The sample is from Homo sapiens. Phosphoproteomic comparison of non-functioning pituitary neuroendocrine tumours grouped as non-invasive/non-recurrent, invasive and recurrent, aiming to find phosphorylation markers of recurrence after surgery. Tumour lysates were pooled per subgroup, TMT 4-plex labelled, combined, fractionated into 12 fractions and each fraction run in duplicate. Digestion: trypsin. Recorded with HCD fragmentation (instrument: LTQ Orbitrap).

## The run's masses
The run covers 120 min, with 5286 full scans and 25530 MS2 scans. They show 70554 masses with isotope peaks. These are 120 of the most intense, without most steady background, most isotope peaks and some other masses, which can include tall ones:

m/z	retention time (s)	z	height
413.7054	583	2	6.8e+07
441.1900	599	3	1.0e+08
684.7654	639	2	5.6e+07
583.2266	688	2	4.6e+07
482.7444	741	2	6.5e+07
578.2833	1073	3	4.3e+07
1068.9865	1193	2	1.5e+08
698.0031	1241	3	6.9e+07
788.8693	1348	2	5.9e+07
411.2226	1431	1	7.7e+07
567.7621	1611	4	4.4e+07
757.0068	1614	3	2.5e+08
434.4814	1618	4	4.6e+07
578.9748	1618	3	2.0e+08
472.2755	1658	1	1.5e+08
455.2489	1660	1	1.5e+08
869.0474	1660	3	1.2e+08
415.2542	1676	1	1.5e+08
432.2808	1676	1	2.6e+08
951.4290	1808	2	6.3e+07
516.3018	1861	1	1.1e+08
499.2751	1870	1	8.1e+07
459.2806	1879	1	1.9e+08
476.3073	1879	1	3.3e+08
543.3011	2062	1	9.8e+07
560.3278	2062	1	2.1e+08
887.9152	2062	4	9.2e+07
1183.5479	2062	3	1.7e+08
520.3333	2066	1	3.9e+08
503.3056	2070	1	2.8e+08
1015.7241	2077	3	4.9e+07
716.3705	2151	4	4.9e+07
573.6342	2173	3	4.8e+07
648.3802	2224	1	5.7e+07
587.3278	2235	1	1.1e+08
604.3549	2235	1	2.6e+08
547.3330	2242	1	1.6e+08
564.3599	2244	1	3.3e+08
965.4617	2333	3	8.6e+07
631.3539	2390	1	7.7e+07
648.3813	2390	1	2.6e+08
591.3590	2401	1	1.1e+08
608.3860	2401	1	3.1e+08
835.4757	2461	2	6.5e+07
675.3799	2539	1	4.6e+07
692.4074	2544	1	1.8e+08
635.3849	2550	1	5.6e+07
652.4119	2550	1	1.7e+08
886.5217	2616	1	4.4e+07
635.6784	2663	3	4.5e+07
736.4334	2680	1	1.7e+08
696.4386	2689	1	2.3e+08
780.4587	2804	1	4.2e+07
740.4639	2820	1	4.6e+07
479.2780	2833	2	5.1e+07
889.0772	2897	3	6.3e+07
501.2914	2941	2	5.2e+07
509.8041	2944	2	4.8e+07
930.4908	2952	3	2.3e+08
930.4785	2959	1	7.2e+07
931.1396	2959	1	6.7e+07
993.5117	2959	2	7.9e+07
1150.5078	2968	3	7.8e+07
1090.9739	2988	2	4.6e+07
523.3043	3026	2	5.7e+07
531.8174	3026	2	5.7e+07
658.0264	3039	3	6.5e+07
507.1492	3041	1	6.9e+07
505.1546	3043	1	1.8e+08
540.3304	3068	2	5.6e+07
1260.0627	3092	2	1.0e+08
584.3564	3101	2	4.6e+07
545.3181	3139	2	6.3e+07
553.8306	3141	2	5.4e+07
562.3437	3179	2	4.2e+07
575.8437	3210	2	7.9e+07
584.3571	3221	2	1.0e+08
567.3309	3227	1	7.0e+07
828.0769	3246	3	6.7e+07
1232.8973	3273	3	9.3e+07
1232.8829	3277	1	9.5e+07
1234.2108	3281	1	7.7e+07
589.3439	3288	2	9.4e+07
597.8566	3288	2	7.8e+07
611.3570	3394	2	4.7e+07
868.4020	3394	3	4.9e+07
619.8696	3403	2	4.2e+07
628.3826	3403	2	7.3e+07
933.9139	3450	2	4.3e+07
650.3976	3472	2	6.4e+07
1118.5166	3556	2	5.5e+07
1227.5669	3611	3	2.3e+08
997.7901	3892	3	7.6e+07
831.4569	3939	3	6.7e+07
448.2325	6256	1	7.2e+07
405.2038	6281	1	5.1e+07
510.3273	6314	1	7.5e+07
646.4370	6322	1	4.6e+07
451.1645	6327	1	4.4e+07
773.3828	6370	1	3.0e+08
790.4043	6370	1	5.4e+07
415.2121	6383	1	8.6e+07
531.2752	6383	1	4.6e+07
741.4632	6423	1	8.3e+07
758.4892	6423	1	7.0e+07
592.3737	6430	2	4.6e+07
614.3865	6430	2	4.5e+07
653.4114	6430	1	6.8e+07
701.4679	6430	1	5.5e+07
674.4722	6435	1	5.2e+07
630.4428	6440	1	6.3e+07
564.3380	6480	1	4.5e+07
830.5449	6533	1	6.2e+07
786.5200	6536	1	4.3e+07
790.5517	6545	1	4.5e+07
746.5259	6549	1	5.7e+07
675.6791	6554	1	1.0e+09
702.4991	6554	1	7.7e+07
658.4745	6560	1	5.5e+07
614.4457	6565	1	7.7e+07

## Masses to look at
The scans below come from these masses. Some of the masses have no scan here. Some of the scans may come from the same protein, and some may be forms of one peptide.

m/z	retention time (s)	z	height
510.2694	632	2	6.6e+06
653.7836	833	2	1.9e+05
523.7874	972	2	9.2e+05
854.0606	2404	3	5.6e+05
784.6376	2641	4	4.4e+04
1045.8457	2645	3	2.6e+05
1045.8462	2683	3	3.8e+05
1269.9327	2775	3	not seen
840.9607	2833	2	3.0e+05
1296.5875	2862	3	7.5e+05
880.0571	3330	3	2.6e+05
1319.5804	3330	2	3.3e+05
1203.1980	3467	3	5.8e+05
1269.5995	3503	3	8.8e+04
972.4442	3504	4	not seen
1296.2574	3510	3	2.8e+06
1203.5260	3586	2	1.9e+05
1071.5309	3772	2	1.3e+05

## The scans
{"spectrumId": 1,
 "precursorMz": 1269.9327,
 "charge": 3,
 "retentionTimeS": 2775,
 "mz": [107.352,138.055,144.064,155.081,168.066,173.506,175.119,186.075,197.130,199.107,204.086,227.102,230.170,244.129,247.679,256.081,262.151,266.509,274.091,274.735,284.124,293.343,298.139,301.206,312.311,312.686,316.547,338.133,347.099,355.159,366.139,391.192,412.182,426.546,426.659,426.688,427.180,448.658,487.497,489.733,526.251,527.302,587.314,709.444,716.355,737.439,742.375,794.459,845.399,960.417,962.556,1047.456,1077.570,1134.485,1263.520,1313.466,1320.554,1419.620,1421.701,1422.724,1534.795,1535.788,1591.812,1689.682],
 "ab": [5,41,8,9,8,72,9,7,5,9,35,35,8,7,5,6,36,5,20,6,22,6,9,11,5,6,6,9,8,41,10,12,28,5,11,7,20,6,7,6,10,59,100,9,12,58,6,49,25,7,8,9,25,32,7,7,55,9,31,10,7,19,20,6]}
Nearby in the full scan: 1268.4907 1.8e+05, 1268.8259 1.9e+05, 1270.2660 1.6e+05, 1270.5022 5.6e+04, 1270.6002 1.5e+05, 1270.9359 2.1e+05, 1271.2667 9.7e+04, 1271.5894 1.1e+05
Candidate: [+229.1629]-APEPLGPADQSELGPEQLEAEVGESSDEEPVESR at M+1
Confidence in the match: very likely
Alternative assignments: [+229.1629]-APEPLGPADQSELGPEQ[+0.9840]LEAEVGESSDEEPVESR, long shot
Deamidation and a 13C precursor both add about 1 Da.
Fragment annotation for the first candidate: 155.081 = internal GP | 175.119 = y1 | 199.107 = internal PE-CO | 227.102 = internal PE | 230.170 = intact tag | 262.151 = y2 | 284.124 = internal PAD | 301.206 = b1 | 355.159 = internal PEQ | 391.192 = y3 | 412.182 = internal PADQ | 527.302 = b3 | 587.314 = y5 | 709.444 = a5 | 716.355 = y6 | 737.439 = b5 | 794.459 = b6 | 845.399 = y7 | 960.417 = y8 | 962.556 = b8 | 1047.456 = y9 | 1077.570 = b9 | 1134.485 = y10 | 1263.520 = y11 | 1320.554 = y12 | 1419.620 = y13 | 1421.701 = b12 | 1534.795 = b13 | 1535.788 = b13 isotope | 1591.812 = b14

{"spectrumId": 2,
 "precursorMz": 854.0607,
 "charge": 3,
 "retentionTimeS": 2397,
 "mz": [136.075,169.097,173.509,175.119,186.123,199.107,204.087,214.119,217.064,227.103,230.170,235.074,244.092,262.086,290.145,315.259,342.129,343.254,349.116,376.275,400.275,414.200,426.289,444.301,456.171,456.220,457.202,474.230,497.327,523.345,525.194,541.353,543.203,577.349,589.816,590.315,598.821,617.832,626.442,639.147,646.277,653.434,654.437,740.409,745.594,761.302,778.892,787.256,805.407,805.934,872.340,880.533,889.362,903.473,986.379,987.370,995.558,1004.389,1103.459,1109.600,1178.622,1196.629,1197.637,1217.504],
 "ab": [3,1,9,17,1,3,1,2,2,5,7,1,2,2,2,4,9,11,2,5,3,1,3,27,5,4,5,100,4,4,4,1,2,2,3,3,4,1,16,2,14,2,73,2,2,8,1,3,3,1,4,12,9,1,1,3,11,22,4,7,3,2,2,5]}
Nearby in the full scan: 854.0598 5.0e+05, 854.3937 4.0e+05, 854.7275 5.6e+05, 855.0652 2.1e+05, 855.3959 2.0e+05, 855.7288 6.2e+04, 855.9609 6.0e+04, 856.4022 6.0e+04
Candidate: [+229.1629]-LTPLPEDNSM[+15.9949]NVDQDGDPSDR
Confidence in the match: near certain
Fragment annotation: 175.119 = y1 | 186.123 = internal NV-CO | 199.107 = internal TP | 214.119 = internal NV | 217.064 = internal SM[+15.9949]-H2O | 227.103 = internal PE | 230.170 = intact tag | 235.074 = internal SM[+15.9949] | 244.092 = internal DQ | 262.086 = internal M[+15.9949]N | 290.145 = y2 | 315.259 = a1 | 342.129 = internal PED | 343.254 = b1 | 349.116 = internal NSM[+15.9949] | 426.289 = b2-H2O | 444.301 = b2 | 456.171 = internal PEDN | 456.220 = y4-H2O | 457.202 = y4-NH3 | 474.230 = y4 | 523.345 = b3-H2O | 541.353 = b3 | 543.203 = internal PEDNS | 626.442 = a4 | 646.277 = y6 | 654.437 = b4 | 761.302 = y7 | 872.340 = y8-NH3 | 880.533 = b6 | 889.362 = y8 | 986.379 = y9-H2O | 987.370 = y9-NH3 | 995.558 = b7 | 1004.389 = y9 | 1103.459 = y10 | 1109.600 = b8 | 1178.622 = b9-H2O | 1196.629 = b9 | 1197.637 = b9 isotope | 1217.504 = y11

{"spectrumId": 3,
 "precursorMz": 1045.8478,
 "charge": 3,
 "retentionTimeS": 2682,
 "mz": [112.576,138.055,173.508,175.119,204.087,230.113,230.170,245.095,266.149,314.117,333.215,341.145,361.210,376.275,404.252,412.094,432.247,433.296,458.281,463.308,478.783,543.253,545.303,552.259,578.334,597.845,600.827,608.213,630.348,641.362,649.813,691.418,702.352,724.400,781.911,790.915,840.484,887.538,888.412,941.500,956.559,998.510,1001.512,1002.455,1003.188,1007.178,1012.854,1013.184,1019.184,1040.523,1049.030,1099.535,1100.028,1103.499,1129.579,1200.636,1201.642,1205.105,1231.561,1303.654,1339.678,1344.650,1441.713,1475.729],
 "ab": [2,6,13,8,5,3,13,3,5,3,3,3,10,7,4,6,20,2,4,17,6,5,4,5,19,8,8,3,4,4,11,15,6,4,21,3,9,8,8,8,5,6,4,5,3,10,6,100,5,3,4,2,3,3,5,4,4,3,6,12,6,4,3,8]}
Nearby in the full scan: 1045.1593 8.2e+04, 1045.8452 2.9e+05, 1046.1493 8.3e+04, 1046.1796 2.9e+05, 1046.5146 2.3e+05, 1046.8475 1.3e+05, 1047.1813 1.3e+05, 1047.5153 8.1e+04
Candidate: [+229.1629]-MAPTPIPTRSPS[+79.9663]DSSTASTPVAEQIER
Confidence in the match: toss-up
Alternative assignments: [+229.1629]-MAPTPIPTRS[+79.9663]PSDSSTASTPVAEQIER, toss-up
Too few site-determining ions to place the modification firmly.
Fragment annotation for the first candidate: 175.119 = y1 | 230.170 = intact tag | 333.215 = a1 | 361.210 = b1 | 404.252 = a2 | 432.247 = b2 | 545.303 = y4 | 597.845 = b9++ | 630.348 = b4 | 641.362 = b10++ | 724.400 = b12-H3PO4++ | 781.911 = b13-H3PO4++ | 840.484 = b6 | 941.500 = y8 | 998.510 = b18-H3PO4++ | 1013.184 = p-H3PO4+++ | 1049.030 = b19-H3PO4++ | 1099.535 = y21-H3PO4++ | 1100.028 = y21-H3PO4++ isotope | 1129.579 = y10 | 1303.654 = y25-H3PO4++ | 1475.729 = y14

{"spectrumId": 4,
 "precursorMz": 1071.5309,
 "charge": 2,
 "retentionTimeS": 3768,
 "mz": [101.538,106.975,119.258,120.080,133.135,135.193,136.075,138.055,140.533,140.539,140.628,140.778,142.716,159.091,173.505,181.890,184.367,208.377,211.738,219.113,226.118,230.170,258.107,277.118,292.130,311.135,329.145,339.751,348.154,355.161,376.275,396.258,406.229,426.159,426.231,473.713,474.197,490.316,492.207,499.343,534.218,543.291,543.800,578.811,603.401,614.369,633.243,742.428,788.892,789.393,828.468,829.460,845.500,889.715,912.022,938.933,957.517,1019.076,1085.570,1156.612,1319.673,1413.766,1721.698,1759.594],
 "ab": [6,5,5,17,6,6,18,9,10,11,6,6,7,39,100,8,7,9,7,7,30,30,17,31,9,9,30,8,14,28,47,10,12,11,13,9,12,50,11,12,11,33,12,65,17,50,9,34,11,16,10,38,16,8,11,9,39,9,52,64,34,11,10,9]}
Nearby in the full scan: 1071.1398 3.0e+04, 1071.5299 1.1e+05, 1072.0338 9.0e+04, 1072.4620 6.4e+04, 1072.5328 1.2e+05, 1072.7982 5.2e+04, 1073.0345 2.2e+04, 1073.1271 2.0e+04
Candidate: [+229.1629]-GIVDQSQQAYQEAFEIS
Confidence in the match: near certain
Fragment annotation: 120.080 = imm. F | 136.075 = imm. Y | 230.170 = intact tag | 311.135 = internal QEA-H2O | 329.145 = internal QEA | 348.154 = internal EAF | 492.207 = internal AYQE | 499.343 = b3 | 614.369 = b4 | 742.428 = b5 | 829.460 = b6 | 957.517 = b7 | 1085.570 = b8 | 1156.612 = b9 | 1319.673 = b10

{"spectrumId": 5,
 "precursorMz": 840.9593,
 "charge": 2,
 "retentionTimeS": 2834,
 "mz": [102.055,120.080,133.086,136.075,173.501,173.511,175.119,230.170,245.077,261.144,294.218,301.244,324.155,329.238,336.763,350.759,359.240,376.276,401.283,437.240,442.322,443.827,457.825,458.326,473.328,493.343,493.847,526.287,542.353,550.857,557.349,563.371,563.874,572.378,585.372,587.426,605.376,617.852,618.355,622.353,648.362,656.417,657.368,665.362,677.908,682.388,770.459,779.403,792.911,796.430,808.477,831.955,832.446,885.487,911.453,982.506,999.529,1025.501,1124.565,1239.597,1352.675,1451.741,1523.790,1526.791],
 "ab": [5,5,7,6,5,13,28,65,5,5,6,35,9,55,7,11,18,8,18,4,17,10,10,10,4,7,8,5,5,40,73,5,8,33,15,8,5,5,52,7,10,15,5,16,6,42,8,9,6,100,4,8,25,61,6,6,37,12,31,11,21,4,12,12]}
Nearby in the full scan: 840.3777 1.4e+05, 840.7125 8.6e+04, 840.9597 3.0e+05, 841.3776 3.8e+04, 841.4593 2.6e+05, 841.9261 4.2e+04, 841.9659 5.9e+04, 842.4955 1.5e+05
Candidate: [+229.1629]-VLDVNDNPPELAR
Confidence in the match: near certain
Fragment annotation: 102.055 = imm. E | 175.119 = y1 | 230.170 = intact tag | 301.244 = a1 | 324.155 = internal PPE | 329.238 = b1 | 359.240 = y3 | 437.240 = internal PPEL | 442.322 = b2 | 557.349 = b3 | 656.417 = b4 | 665.362 = y6-NH3 | 682.388 = y6 | 770.459 = b5 | 779.403 = y7-NH3 | 796.430 = y7 | 831.955 = p-H2O++ | 832.446 = p-NH3++ | 885.487 = b6 | 911.453 = y8 | 982.506 = b7-NH3 | 999.529 = b7 | 1025.501 = y9 | 1124.565 = y10 | 1239.597 = y11 | 1352.675 = y12

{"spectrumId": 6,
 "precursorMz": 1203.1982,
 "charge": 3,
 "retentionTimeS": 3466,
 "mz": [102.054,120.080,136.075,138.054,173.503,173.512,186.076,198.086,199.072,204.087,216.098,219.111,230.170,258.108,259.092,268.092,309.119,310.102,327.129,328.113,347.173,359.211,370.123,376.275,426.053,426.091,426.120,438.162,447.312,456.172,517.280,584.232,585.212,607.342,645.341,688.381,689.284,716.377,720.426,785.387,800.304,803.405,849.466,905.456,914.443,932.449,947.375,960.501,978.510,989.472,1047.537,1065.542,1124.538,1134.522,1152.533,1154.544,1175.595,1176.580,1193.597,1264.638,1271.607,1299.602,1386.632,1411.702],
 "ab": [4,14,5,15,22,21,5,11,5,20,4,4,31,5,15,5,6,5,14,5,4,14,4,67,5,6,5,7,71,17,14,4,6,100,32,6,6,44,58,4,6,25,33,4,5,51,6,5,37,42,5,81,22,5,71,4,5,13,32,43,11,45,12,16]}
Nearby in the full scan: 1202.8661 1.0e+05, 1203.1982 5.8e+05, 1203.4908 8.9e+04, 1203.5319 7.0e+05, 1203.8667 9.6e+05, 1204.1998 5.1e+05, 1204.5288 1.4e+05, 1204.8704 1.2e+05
Candidate: [+229.1629]-EGTQASEGYFSQS[+79.9663]QEEEFAQSEELC[+57.0215]AK[+229.1629]
Confidence in the match: very likely
Fragment annotation: 102.054 = imm. E | 120.080 = imm. F | 136.075 = imm. Y | 198.086 = internal SQ-H2O | 216.098 = internal SQ | 219.111 = internal FA | 230.170 = intact tag | 258.108 = internal QE | 259.092 = internal EE | 347.173 = internal FAQ | 359.211 = b1 | 376.275 = y1 | 447.312 = y2 | 517.280 = b3 | 607.342 = y3 | 645.341 = b4 | 688.381 = a5 | 716.377 = b5 | 720.426 = y4 | 803.405 = b6 | 849.466 = y5 | 914.443 = b7-H2O | 932.449 = b7 | 960.501 = y6-H2O | 978.510 = y6 | 989.472 = b8 | 1047.537 = y7-H2O | 1065.542 = y7 | 1124.538 = a9 | 1134.522 = b9-H2O | 1152.533 = b9 | 1175.595 = y8-H2O | 1176.580 = y8-NH3 | 1193.597 = y8 | 1264.638 = y9 | 1271.607 = a10 | 1299.602 = b10 | 1386.632 = b11 | 1411.702 = y10

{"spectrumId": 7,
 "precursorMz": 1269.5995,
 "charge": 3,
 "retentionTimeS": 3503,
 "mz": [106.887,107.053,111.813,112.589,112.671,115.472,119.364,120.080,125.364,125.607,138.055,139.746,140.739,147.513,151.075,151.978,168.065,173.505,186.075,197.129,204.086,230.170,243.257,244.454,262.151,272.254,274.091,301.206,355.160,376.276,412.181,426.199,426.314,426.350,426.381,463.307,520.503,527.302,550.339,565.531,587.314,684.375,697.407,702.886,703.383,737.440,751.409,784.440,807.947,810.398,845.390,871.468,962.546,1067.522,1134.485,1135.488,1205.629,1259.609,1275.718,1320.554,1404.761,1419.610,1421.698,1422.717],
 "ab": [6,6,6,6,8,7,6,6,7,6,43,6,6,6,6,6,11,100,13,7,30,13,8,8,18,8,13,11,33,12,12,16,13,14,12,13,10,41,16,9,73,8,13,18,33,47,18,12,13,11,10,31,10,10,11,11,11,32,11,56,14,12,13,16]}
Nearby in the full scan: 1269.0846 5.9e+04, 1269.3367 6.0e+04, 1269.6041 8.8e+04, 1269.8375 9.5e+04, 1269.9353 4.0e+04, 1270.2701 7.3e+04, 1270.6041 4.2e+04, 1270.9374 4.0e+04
Candidate: [+229.1629]-APEPLGPADQSELGPEQLEAEVGESSDEEPVESR
Confidence in the match: very likely
Fragment annotation: 230.170 = intact tag | 262.151 = y2 | 301.206 = b1 | 355.160 = internal PEQ | 412.181 = internal PADQ | 527.302 = b3 | 587.314 = y5 | 737.440 = b5 | 845.390 = y7 | 962.546 = b8 | 1134.485 = y10 | 1135.488 = y10 isotope | 1205.629 = b10 | 1320.554 = y12 | 1419.610 = y13 | 1421.698 = b12

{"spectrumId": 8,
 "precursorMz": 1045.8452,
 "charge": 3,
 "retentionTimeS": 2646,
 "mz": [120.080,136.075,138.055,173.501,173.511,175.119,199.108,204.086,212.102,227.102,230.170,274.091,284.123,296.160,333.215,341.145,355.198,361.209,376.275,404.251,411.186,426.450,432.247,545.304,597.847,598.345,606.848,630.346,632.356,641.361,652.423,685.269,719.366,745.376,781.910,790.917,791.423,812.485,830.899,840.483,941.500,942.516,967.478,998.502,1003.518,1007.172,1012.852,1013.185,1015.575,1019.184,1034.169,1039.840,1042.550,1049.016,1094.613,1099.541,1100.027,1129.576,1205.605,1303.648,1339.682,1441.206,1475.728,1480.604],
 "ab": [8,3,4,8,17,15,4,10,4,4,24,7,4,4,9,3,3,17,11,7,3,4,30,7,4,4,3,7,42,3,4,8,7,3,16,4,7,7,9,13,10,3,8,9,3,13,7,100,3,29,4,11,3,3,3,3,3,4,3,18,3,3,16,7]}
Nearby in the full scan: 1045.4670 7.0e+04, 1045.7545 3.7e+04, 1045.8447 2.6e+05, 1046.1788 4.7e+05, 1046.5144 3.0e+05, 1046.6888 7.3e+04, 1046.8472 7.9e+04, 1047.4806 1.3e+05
Candidate: [+229.1629]-MAPTPIPTRS[+79.9663]PSDSSTASTPVAEQIER
Confidence in the match: very likely
Alternative assignments: [+229.1629]-MAPTPIPTRSPS[+79.9663]DSSTASTPVAEQIER, long shot
Too few site-determining ions to place the modification firmly.
Fragment annotation for the first candidate: 175.119 = y1 | 199.108 = internal PT | 230.170 = intact tag | 296.160 = internal PTP | 333.215 = a1 | 361.209 = b1 | 404.251 = a2 | 432.247 = b2 | 545.304 = y4 | 597.847 = b9++ | 598.345 = b9++ isotope | 630.346 = b4 | 632.356 = b10-H3PO4++ | 745.376 = y6 | 781.910 = b13-H3PO4++ | 812.485 = a6 | 830.899 = b13++ | 840.483 = b6 | 941.500 = y8 | 998.502 = b18-H3PO4++ | 1013.185 = p-H3PO4+++ | 1039.840 = p-H2O+++ | 1042.550 = y9 | 1049.016 = b19-H3PO4++ | 1099.541 = y21-H3PO4++ | 1129.576 = y10 | 1303.648 = y25-H3PO4++ | 1475.728 = y14

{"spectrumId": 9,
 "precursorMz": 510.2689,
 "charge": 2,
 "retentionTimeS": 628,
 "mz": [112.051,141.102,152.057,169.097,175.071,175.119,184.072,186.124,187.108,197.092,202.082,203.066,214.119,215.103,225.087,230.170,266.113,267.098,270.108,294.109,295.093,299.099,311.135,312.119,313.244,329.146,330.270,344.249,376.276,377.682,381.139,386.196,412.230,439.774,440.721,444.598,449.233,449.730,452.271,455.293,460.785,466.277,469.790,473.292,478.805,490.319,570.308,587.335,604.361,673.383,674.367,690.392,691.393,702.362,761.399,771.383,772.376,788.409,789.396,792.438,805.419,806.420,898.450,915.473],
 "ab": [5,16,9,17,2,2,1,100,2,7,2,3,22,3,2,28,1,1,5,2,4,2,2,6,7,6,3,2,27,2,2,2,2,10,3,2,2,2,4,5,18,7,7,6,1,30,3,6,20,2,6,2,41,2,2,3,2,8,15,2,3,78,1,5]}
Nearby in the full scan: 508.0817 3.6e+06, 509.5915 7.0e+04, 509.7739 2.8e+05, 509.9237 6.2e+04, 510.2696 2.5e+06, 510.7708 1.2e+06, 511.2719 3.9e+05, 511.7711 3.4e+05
Candidate: NVDSNNK[+229.1629]
Confidence in the match: near certain
Fragment annotation: 175.071 = internal DS-CO | 184.072 = internal SN-H2O | 186.124 = a2 | 187.108 = internal VD-CO | 197.092 = b2-NH3 | 202.082 = internal SN | 203.066 = internal DS | 214.119 = b2 | 215.103 = internal VD | 230.170 = intact tag | 311.135 = b3-H2O | 312.119 = b3-NH3 | 329.146 = b3 | 376.276 = y1 | 473.292 = y2-NH3 | 490.319 = y2 | 587.335 = y3-NH3 | 604.361 = y3 | 673.383 = y4-H2O | 674.367 = y4-NH3 | 691.393 = y4 | 788.409 = y5-H2O | 789.396 = y5-NH3 | 806.420 = y5

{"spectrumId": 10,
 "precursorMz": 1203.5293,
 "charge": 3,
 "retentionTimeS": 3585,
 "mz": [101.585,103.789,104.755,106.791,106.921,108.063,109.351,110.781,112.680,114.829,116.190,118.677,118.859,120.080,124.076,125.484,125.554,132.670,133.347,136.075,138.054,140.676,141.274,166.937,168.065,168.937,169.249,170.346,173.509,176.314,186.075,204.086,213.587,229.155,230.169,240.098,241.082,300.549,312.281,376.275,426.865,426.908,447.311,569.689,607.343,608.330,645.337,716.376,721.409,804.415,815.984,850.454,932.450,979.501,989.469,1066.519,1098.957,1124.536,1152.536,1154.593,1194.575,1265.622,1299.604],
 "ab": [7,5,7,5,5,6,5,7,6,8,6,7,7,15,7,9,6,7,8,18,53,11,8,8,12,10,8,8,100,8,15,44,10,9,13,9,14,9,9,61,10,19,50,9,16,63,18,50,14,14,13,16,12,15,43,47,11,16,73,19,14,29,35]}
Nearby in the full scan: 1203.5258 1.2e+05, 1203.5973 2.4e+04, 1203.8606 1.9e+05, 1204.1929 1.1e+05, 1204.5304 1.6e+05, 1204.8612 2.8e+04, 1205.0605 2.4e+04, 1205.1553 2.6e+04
Against scan 6, the neutral mass is about 0.99 Da heavier. Recurring here: that scan's b5, b7, b8, b9, b10, y1, y2 and y3. Moved by the same mass: that scan's y8 to 1194.575, y9 to 1265.622.
Candidate: [+229.1629]-EGTQASEGYFS[+79.9663]QSQEEEFAQ[+0.9840]SEELC[+57.0215]AK[+229.1629]
Confidence in the match: likely
Alternative assignments: [+229.1629]-EGTQASEGYFSQSQEEEFAQS[+79.9663]EELC[+57.0215]AK[+229.1629] at M+1, long shot
Fragment annotation for the first candidate: 120.080 = imm. F | 136.075 = imm. Y | 230.169 = intact tag | 376.275 = y1 | 447.311 = y2 | 607.343 = y3 | 645.337 = b4 | 716.376 = b5 | 932.450 = b7 | 989.469 = b8 | 1124.536 = a9 | 1152.536 = b9 | 1194.575 = y8 | 1265.622 = y9 | 1299.604 = b10

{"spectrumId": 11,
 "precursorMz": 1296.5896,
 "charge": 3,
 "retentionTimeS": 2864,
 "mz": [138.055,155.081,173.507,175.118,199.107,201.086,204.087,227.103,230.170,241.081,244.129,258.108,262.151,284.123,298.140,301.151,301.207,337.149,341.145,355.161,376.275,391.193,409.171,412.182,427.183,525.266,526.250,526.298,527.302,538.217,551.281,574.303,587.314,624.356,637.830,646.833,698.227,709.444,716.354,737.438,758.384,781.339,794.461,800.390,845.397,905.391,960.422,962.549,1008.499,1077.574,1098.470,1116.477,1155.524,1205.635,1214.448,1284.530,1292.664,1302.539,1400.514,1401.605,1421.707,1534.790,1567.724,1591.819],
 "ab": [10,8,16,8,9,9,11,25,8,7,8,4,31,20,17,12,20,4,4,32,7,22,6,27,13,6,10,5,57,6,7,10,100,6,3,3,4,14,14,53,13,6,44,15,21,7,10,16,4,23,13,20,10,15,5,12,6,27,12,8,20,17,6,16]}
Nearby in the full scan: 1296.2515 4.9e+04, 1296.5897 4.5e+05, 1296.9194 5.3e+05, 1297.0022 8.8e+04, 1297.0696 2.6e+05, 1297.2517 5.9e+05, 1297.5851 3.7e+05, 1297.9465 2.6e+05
Candidate: [+229.1629]-APEPLGPADQSELGPEQLEAEVGESS[+79.9663]DEEPVESR at M+1
Confidence in the match: toss-up
Alternative assignments: [+229.1629]-APEPLGPADQSELGPEQLEAEVGES[+79.9663]SDEEPVESR at M+1, toss-up
Too few site-determining ions to place the modification firmly.
Fragment annotation for the first candidate: 155.081 = internal GP | 175.118 = y1 | 199.107 = internal PE-CO | 201.086 = internal EA | 227.103 = internal PE | 230.170 = intact tag | 258.108 = internal EQ | 262.151 = y2 | 284.123 = internal PAD | 301.207 = b1 | 337.149 = internal PEQ-H2O | 341.145 = internal GPAD | 355.161 = internal PEQ | 391.193 = y3 | 412.182 = internal PADQ | 527.302 = b3 | 551.281 = internal PLGPAD | 587.314 = y5 | 624.356 = b4 | 709.444 = a5 | 716.354 = y6 | 737.438 = b5 | 794.461 = b6 | 845.397 = y7 | 960.422 = y8 | 962.549 = b8 | 1077.574 = b9 | 1116.477 = y10-H3PO4 | 1205.635 = b10 | 1214.448 = y10 | 1292.664 = b11 | 1302.539 = y12-H3PO4 | 1400.514 = y12 | 1401.605 = y13-H3PO4 | 1421.707 = b12 | 1534.790 = b13 | 1591.819 = b14

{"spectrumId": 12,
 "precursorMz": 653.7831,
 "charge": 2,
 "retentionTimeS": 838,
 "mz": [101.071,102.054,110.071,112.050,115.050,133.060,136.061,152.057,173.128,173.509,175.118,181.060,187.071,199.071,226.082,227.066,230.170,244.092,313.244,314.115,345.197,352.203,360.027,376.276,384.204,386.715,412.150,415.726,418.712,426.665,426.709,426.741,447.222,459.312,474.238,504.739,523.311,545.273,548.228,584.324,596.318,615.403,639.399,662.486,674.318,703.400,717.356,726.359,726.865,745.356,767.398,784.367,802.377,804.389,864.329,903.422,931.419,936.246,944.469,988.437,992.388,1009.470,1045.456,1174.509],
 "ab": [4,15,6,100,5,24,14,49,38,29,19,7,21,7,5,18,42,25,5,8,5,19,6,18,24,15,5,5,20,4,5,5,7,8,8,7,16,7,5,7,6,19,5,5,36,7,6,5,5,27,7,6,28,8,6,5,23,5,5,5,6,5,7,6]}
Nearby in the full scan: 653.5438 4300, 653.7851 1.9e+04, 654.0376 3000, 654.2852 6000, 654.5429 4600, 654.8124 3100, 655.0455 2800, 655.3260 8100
Candidate: [+229.1629]-DEAEAGEGGEN
Confidence in the match: near certain
Fragment annotation: 102.054 = imm. E | 115.050 = y1-H2O | 133.060 = y1 | 230.170 = intact tag | 244.092 = y2-H2O | 345.197 = b1 | 474.238 = b2 | 545.273 = b3 | 674.318 = b4 | 717.356 = a5 | 745.356 = b5 | 784.367 = b6-H2O | 802.377 = b6 | 903.422 = a7 | 931.419 = b7 | 988.437 = b8 | 1045.456 = b9 | 1174.509 = b10

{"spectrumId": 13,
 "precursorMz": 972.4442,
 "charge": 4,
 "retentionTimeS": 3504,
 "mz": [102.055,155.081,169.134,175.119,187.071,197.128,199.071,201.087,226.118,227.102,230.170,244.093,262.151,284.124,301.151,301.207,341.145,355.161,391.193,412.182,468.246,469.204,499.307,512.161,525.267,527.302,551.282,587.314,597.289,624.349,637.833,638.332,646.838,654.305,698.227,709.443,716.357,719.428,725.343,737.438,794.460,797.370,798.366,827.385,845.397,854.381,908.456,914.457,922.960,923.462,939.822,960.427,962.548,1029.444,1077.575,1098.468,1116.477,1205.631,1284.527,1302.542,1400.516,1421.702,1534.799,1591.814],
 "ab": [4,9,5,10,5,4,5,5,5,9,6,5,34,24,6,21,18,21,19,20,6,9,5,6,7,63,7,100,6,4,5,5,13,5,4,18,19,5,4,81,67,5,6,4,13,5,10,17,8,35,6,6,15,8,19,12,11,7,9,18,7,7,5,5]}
Relative to scan 7, this peptide measures about 79.97 Da heavier. Shared peaks include scan 7's b3, b5, b8, b10, b12, y2, y5 and y7. Moved by the same mass: that scan's y12 to 1400.516.
Candidate: [+229.1629]-APEPLGPADQSELGPEQLEAEVGESS[+79.9663]DEEPVESR
Confidence in the match: very likely
Alternative assignments: [+229.1629]-APEPLGPADQSELGPEQLEAEVGES[+79.9663]SDEEPVESR, long shot
Too few site-determining ions to place the modification firmly.
Fragment annotation for the first candidate: 102.055 = imm. E | 155.081 = internal GP | 169.134 = internal PV-CO | 175.119 = y1 | 187.071 = internal AD | 197.128 = internal PV | 201.087 = internal EA | 226.118 = internal GPA | 227.102 = internal PE | 230.170 = intact tag | 244.093 = internal DQ | 262.151 = y2 | 284.124 = internal PAD | 301.207 = b1 | 341.145 = internal GPAD | 355.161 = internal PEQ | 391.193 = y3 | 412.182 = internal PADQ | 468.246 = internal PEQL | 499.307 = a3 | 527.302 = b3 | 551.282 = internal PLGPAD | 587.314 = y5 | 597.289 = internal PEQLE | 624.349 = b4 | 709.443 = a5 | 716.357 = y6 | 719.428 = b5-H2O | 737.438 = b5 | 794.460 = b6 | 827.385 = y7-H2O | 845.397 = y7 | 960.427 = y8 | 962.548 = b8 | 1029.444 = y9-H3PO4 | 1077.575 = b9 | 1116.477 = y10-H3PO4 | 1205.631 = b10 | 1302.542 = y12-H3PO4 | 1400.516 = y12 | 1421.702 = b12 | 1534.799 = b13 | 1591.814 = b14

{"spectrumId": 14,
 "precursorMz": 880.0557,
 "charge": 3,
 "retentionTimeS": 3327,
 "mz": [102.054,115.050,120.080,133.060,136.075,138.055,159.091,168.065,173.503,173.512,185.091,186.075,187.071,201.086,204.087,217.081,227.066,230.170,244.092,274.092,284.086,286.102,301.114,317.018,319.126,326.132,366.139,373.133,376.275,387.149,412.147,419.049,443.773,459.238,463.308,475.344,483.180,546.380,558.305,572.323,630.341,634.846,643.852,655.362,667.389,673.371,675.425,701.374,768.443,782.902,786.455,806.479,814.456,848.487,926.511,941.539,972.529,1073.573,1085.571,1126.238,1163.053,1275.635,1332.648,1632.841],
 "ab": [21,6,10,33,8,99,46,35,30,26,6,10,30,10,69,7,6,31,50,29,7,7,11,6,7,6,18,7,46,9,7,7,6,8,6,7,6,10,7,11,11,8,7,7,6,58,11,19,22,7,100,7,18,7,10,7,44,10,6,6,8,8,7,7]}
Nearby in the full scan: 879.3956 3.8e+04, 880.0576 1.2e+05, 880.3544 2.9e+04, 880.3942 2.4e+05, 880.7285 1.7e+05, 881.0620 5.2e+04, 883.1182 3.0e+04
Candidate: [+229.1629]-DNLTLWTSDTQGDEAEAGEGGEN
Confidence in the match: very likely
Fragment annotation: 102.054 = imm. E | 115.050 = y1-H2O | 133.060 = y1 | 159.091 = imm. W | 230.170 = intact tag | 244.092 = y2-H2O | 301.114 = y3-H2O | 319.126 = y3 | 373.133 = internal GDEA | 387.149 = internal EAGE | 459.238 = b2 | 572.323 = b3 | 655.362 = b4-H2O | 673.371 = b4 | 768.443 = b5-H2O | 786.455 = b5 | 972.529 = b6 | 1073.573 = b7 | 1275.635 = b9

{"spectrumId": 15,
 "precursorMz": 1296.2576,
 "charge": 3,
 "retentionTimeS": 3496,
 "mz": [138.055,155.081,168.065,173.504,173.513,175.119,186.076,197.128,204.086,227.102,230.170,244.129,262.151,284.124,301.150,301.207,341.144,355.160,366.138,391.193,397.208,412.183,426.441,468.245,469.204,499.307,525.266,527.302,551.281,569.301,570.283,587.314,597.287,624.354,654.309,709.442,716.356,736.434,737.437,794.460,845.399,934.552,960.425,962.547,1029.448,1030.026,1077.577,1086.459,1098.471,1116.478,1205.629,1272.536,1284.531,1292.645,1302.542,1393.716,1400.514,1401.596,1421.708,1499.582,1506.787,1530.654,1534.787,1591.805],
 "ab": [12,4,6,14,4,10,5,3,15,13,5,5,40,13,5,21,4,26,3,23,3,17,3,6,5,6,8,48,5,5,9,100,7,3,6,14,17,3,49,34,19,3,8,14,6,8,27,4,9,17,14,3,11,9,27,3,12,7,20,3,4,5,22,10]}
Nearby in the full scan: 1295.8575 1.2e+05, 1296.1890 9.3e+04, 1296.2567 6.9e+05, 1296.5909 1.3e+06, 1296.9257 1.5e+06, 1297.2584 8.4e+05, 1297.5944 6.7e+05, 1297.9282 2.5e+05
The same neutral mass as scan 13, in a different charge state and at about the same time. The peaks in common include scan 13's y1, y2, y3, y5, y6, y7, y8 and y12.
Candidate: [+229.1629]-APEPLGPADQSELGPEQLEAEVGESS[+79.9663]DEEPVESR
Confidence in the match: very likely
Alternative assignments: [+229.1629]-APEPLGPADQSELGPEQLEAEVGES[+79.9663]SDEEPVESR, long shot
Too few site-determining ions to place the modification firmly.
Fragment annotation for the first candidate: 155.081 = internal GP | 175.119 = y1 | 197.128 = internal PV | 227.102 = internal PE | 230.170 = intact tag | 262.151 = y2 | 284.124 = internal PAD | 301.207 = b1 | 341.144 = internal GPAD | 355.160 = internal PEQ | 391.193 = y3 | 397.208 = internal EPLG | 412.183 = internal PADQ | 468.245 = internal PEQL | 499.307 = a3 | 527.302 = b3 | 551.281 = internal PLGPAD | 569.301 = y5-H2O | 570.283 = y5-NH3 | 587.314 = y5 | 597.287 = internal PEQLE | 624.354 = b4 | 709.442 = a5 | 716.356 = y6 | 737.437 = b5 | 794.460 = b6 | 845.399 = y7 | 934.552 = a8 | 960.425 = y8 | 962.547 = b8 | 1029.448 = y9-H3PO4 | 1077.577 = b9 | 1116.478 = y10-H3PO4 | 1205.629 = b10 | 1302.542 = y12-H3PO4 | 1393.716 = a12 | 1400.514 = y12 | 1421.708 = b12 | 1499.582 = y13 | 1530.654 = y14-H3PO4 | 1534.787 = b13 | 1591.805 = b14

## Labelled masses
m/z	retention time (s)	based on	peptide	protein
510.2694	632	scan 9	NVDSNNK[+229.1629]	PRKDC
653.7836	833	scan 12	[+229.1629]-DEAEAGEGGEN	YWHAZ
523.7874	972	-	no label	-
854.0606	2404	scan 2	[+229.1629]-LTPLPEDNSM[+15.9949]NVDQDGDPSDR	PRKDC
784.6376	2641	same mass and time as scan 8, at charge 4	[+229.1629]-MAPTPIPTRS[+79.9663]PSDSSTASTPVAEQIER (site uncertain)	DBN1
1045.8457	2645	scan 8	[+229.1629]-MAPTPIPTRS[+79.9663]PSDSSTASTPVAEQIER (site uncertain)	DBN1
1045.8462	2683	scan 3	[+229.1629]-MAPTPIPTRSPS[+79.9663]DSSTASTPVAEQIER (site uncertain)	DBN1
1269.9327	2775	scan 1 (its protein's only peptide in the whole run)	[+229.1629]-APEPLGPADQSELGPEQLEAEVGESSDEEPVESR at M+1	CAVIN3 (rests on one peptide)
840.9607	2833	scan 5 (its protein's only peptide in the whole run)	[+229.1629]-VLDVNDNPPELAR	CDH18 (rests on one peptide)
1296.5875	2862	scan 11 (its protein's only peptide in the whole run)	[+229.1629]-APEPLGPADQSELGPEQLEAEVGESS[+79.9663]DEEPVESR at M+1 (site uncertain)	CAVIN3 (rests on one peptide)
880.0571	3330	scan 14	[+229.1629]-DNLTLWTSDTQGDEAEAGEGGEN	YWHAZ
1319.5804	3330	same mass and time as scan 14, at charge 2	[+229.1629]-DNLTLWTSDTQGDEAEAGEGGEN	YWHAZ
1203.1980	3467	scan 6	[+229.1629]-EGTQASEGYFSQS[+79.9663]QEEEFAQSEELC[+57.0215]AK[+229.1629]	DBN1
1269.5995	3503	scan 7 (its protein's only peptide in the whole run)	[+229.1629]-APEPLGPADQSELGPEQLEAEVGESSDEEPVESR	CAVIN3 (rests on one peptide)
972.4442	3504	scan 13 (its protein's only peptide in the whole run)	[+229.1629]-APEPLGPADQSELGPEQLEAEVGESS[+79.9663]DEEPVESR (site uncertain)	CAVIN3 (rests on one peptide)
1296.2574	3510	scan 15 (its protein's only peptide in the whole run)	[+229.1629]-APEPLGPADQSELGPEQLEAEVGESS[+79.9663]DEEPVESR (site uncertain)	CAVIN3 (rests on one peptide)
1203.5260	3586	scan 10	[+229.1629]-EGTQASEGYFS[+79.9663]QSQEEEFAQ[+0.9840]SEELC[+57.0215]AK[+229.1629] (modification uncertain)	DBN1
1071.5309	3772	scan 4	[+229.1629]-GIVDQSQQAYQEAFEIS	YWHAZ

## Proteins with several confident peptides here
- Scans 2 and 9: 2 peptides of DNA-dependent protein kinase catalytic subunit (PRKDC, P78527). These scans cover residues 351-357 and 3197-3217 of its 4128 residues.
- Scans 3, 6, 8 and 10: 2 peptides of Drebrin (DBN1, Q16643). These scans cover residues 328-354 and 589-615 of its 649 residues.
- Scans 4, 12 and 14: 3 peptides of 14-3-3 protein zeta/delta (YWHAZ, P63104). These scans cover residues 140-156 and 223-245 of its 245 residues.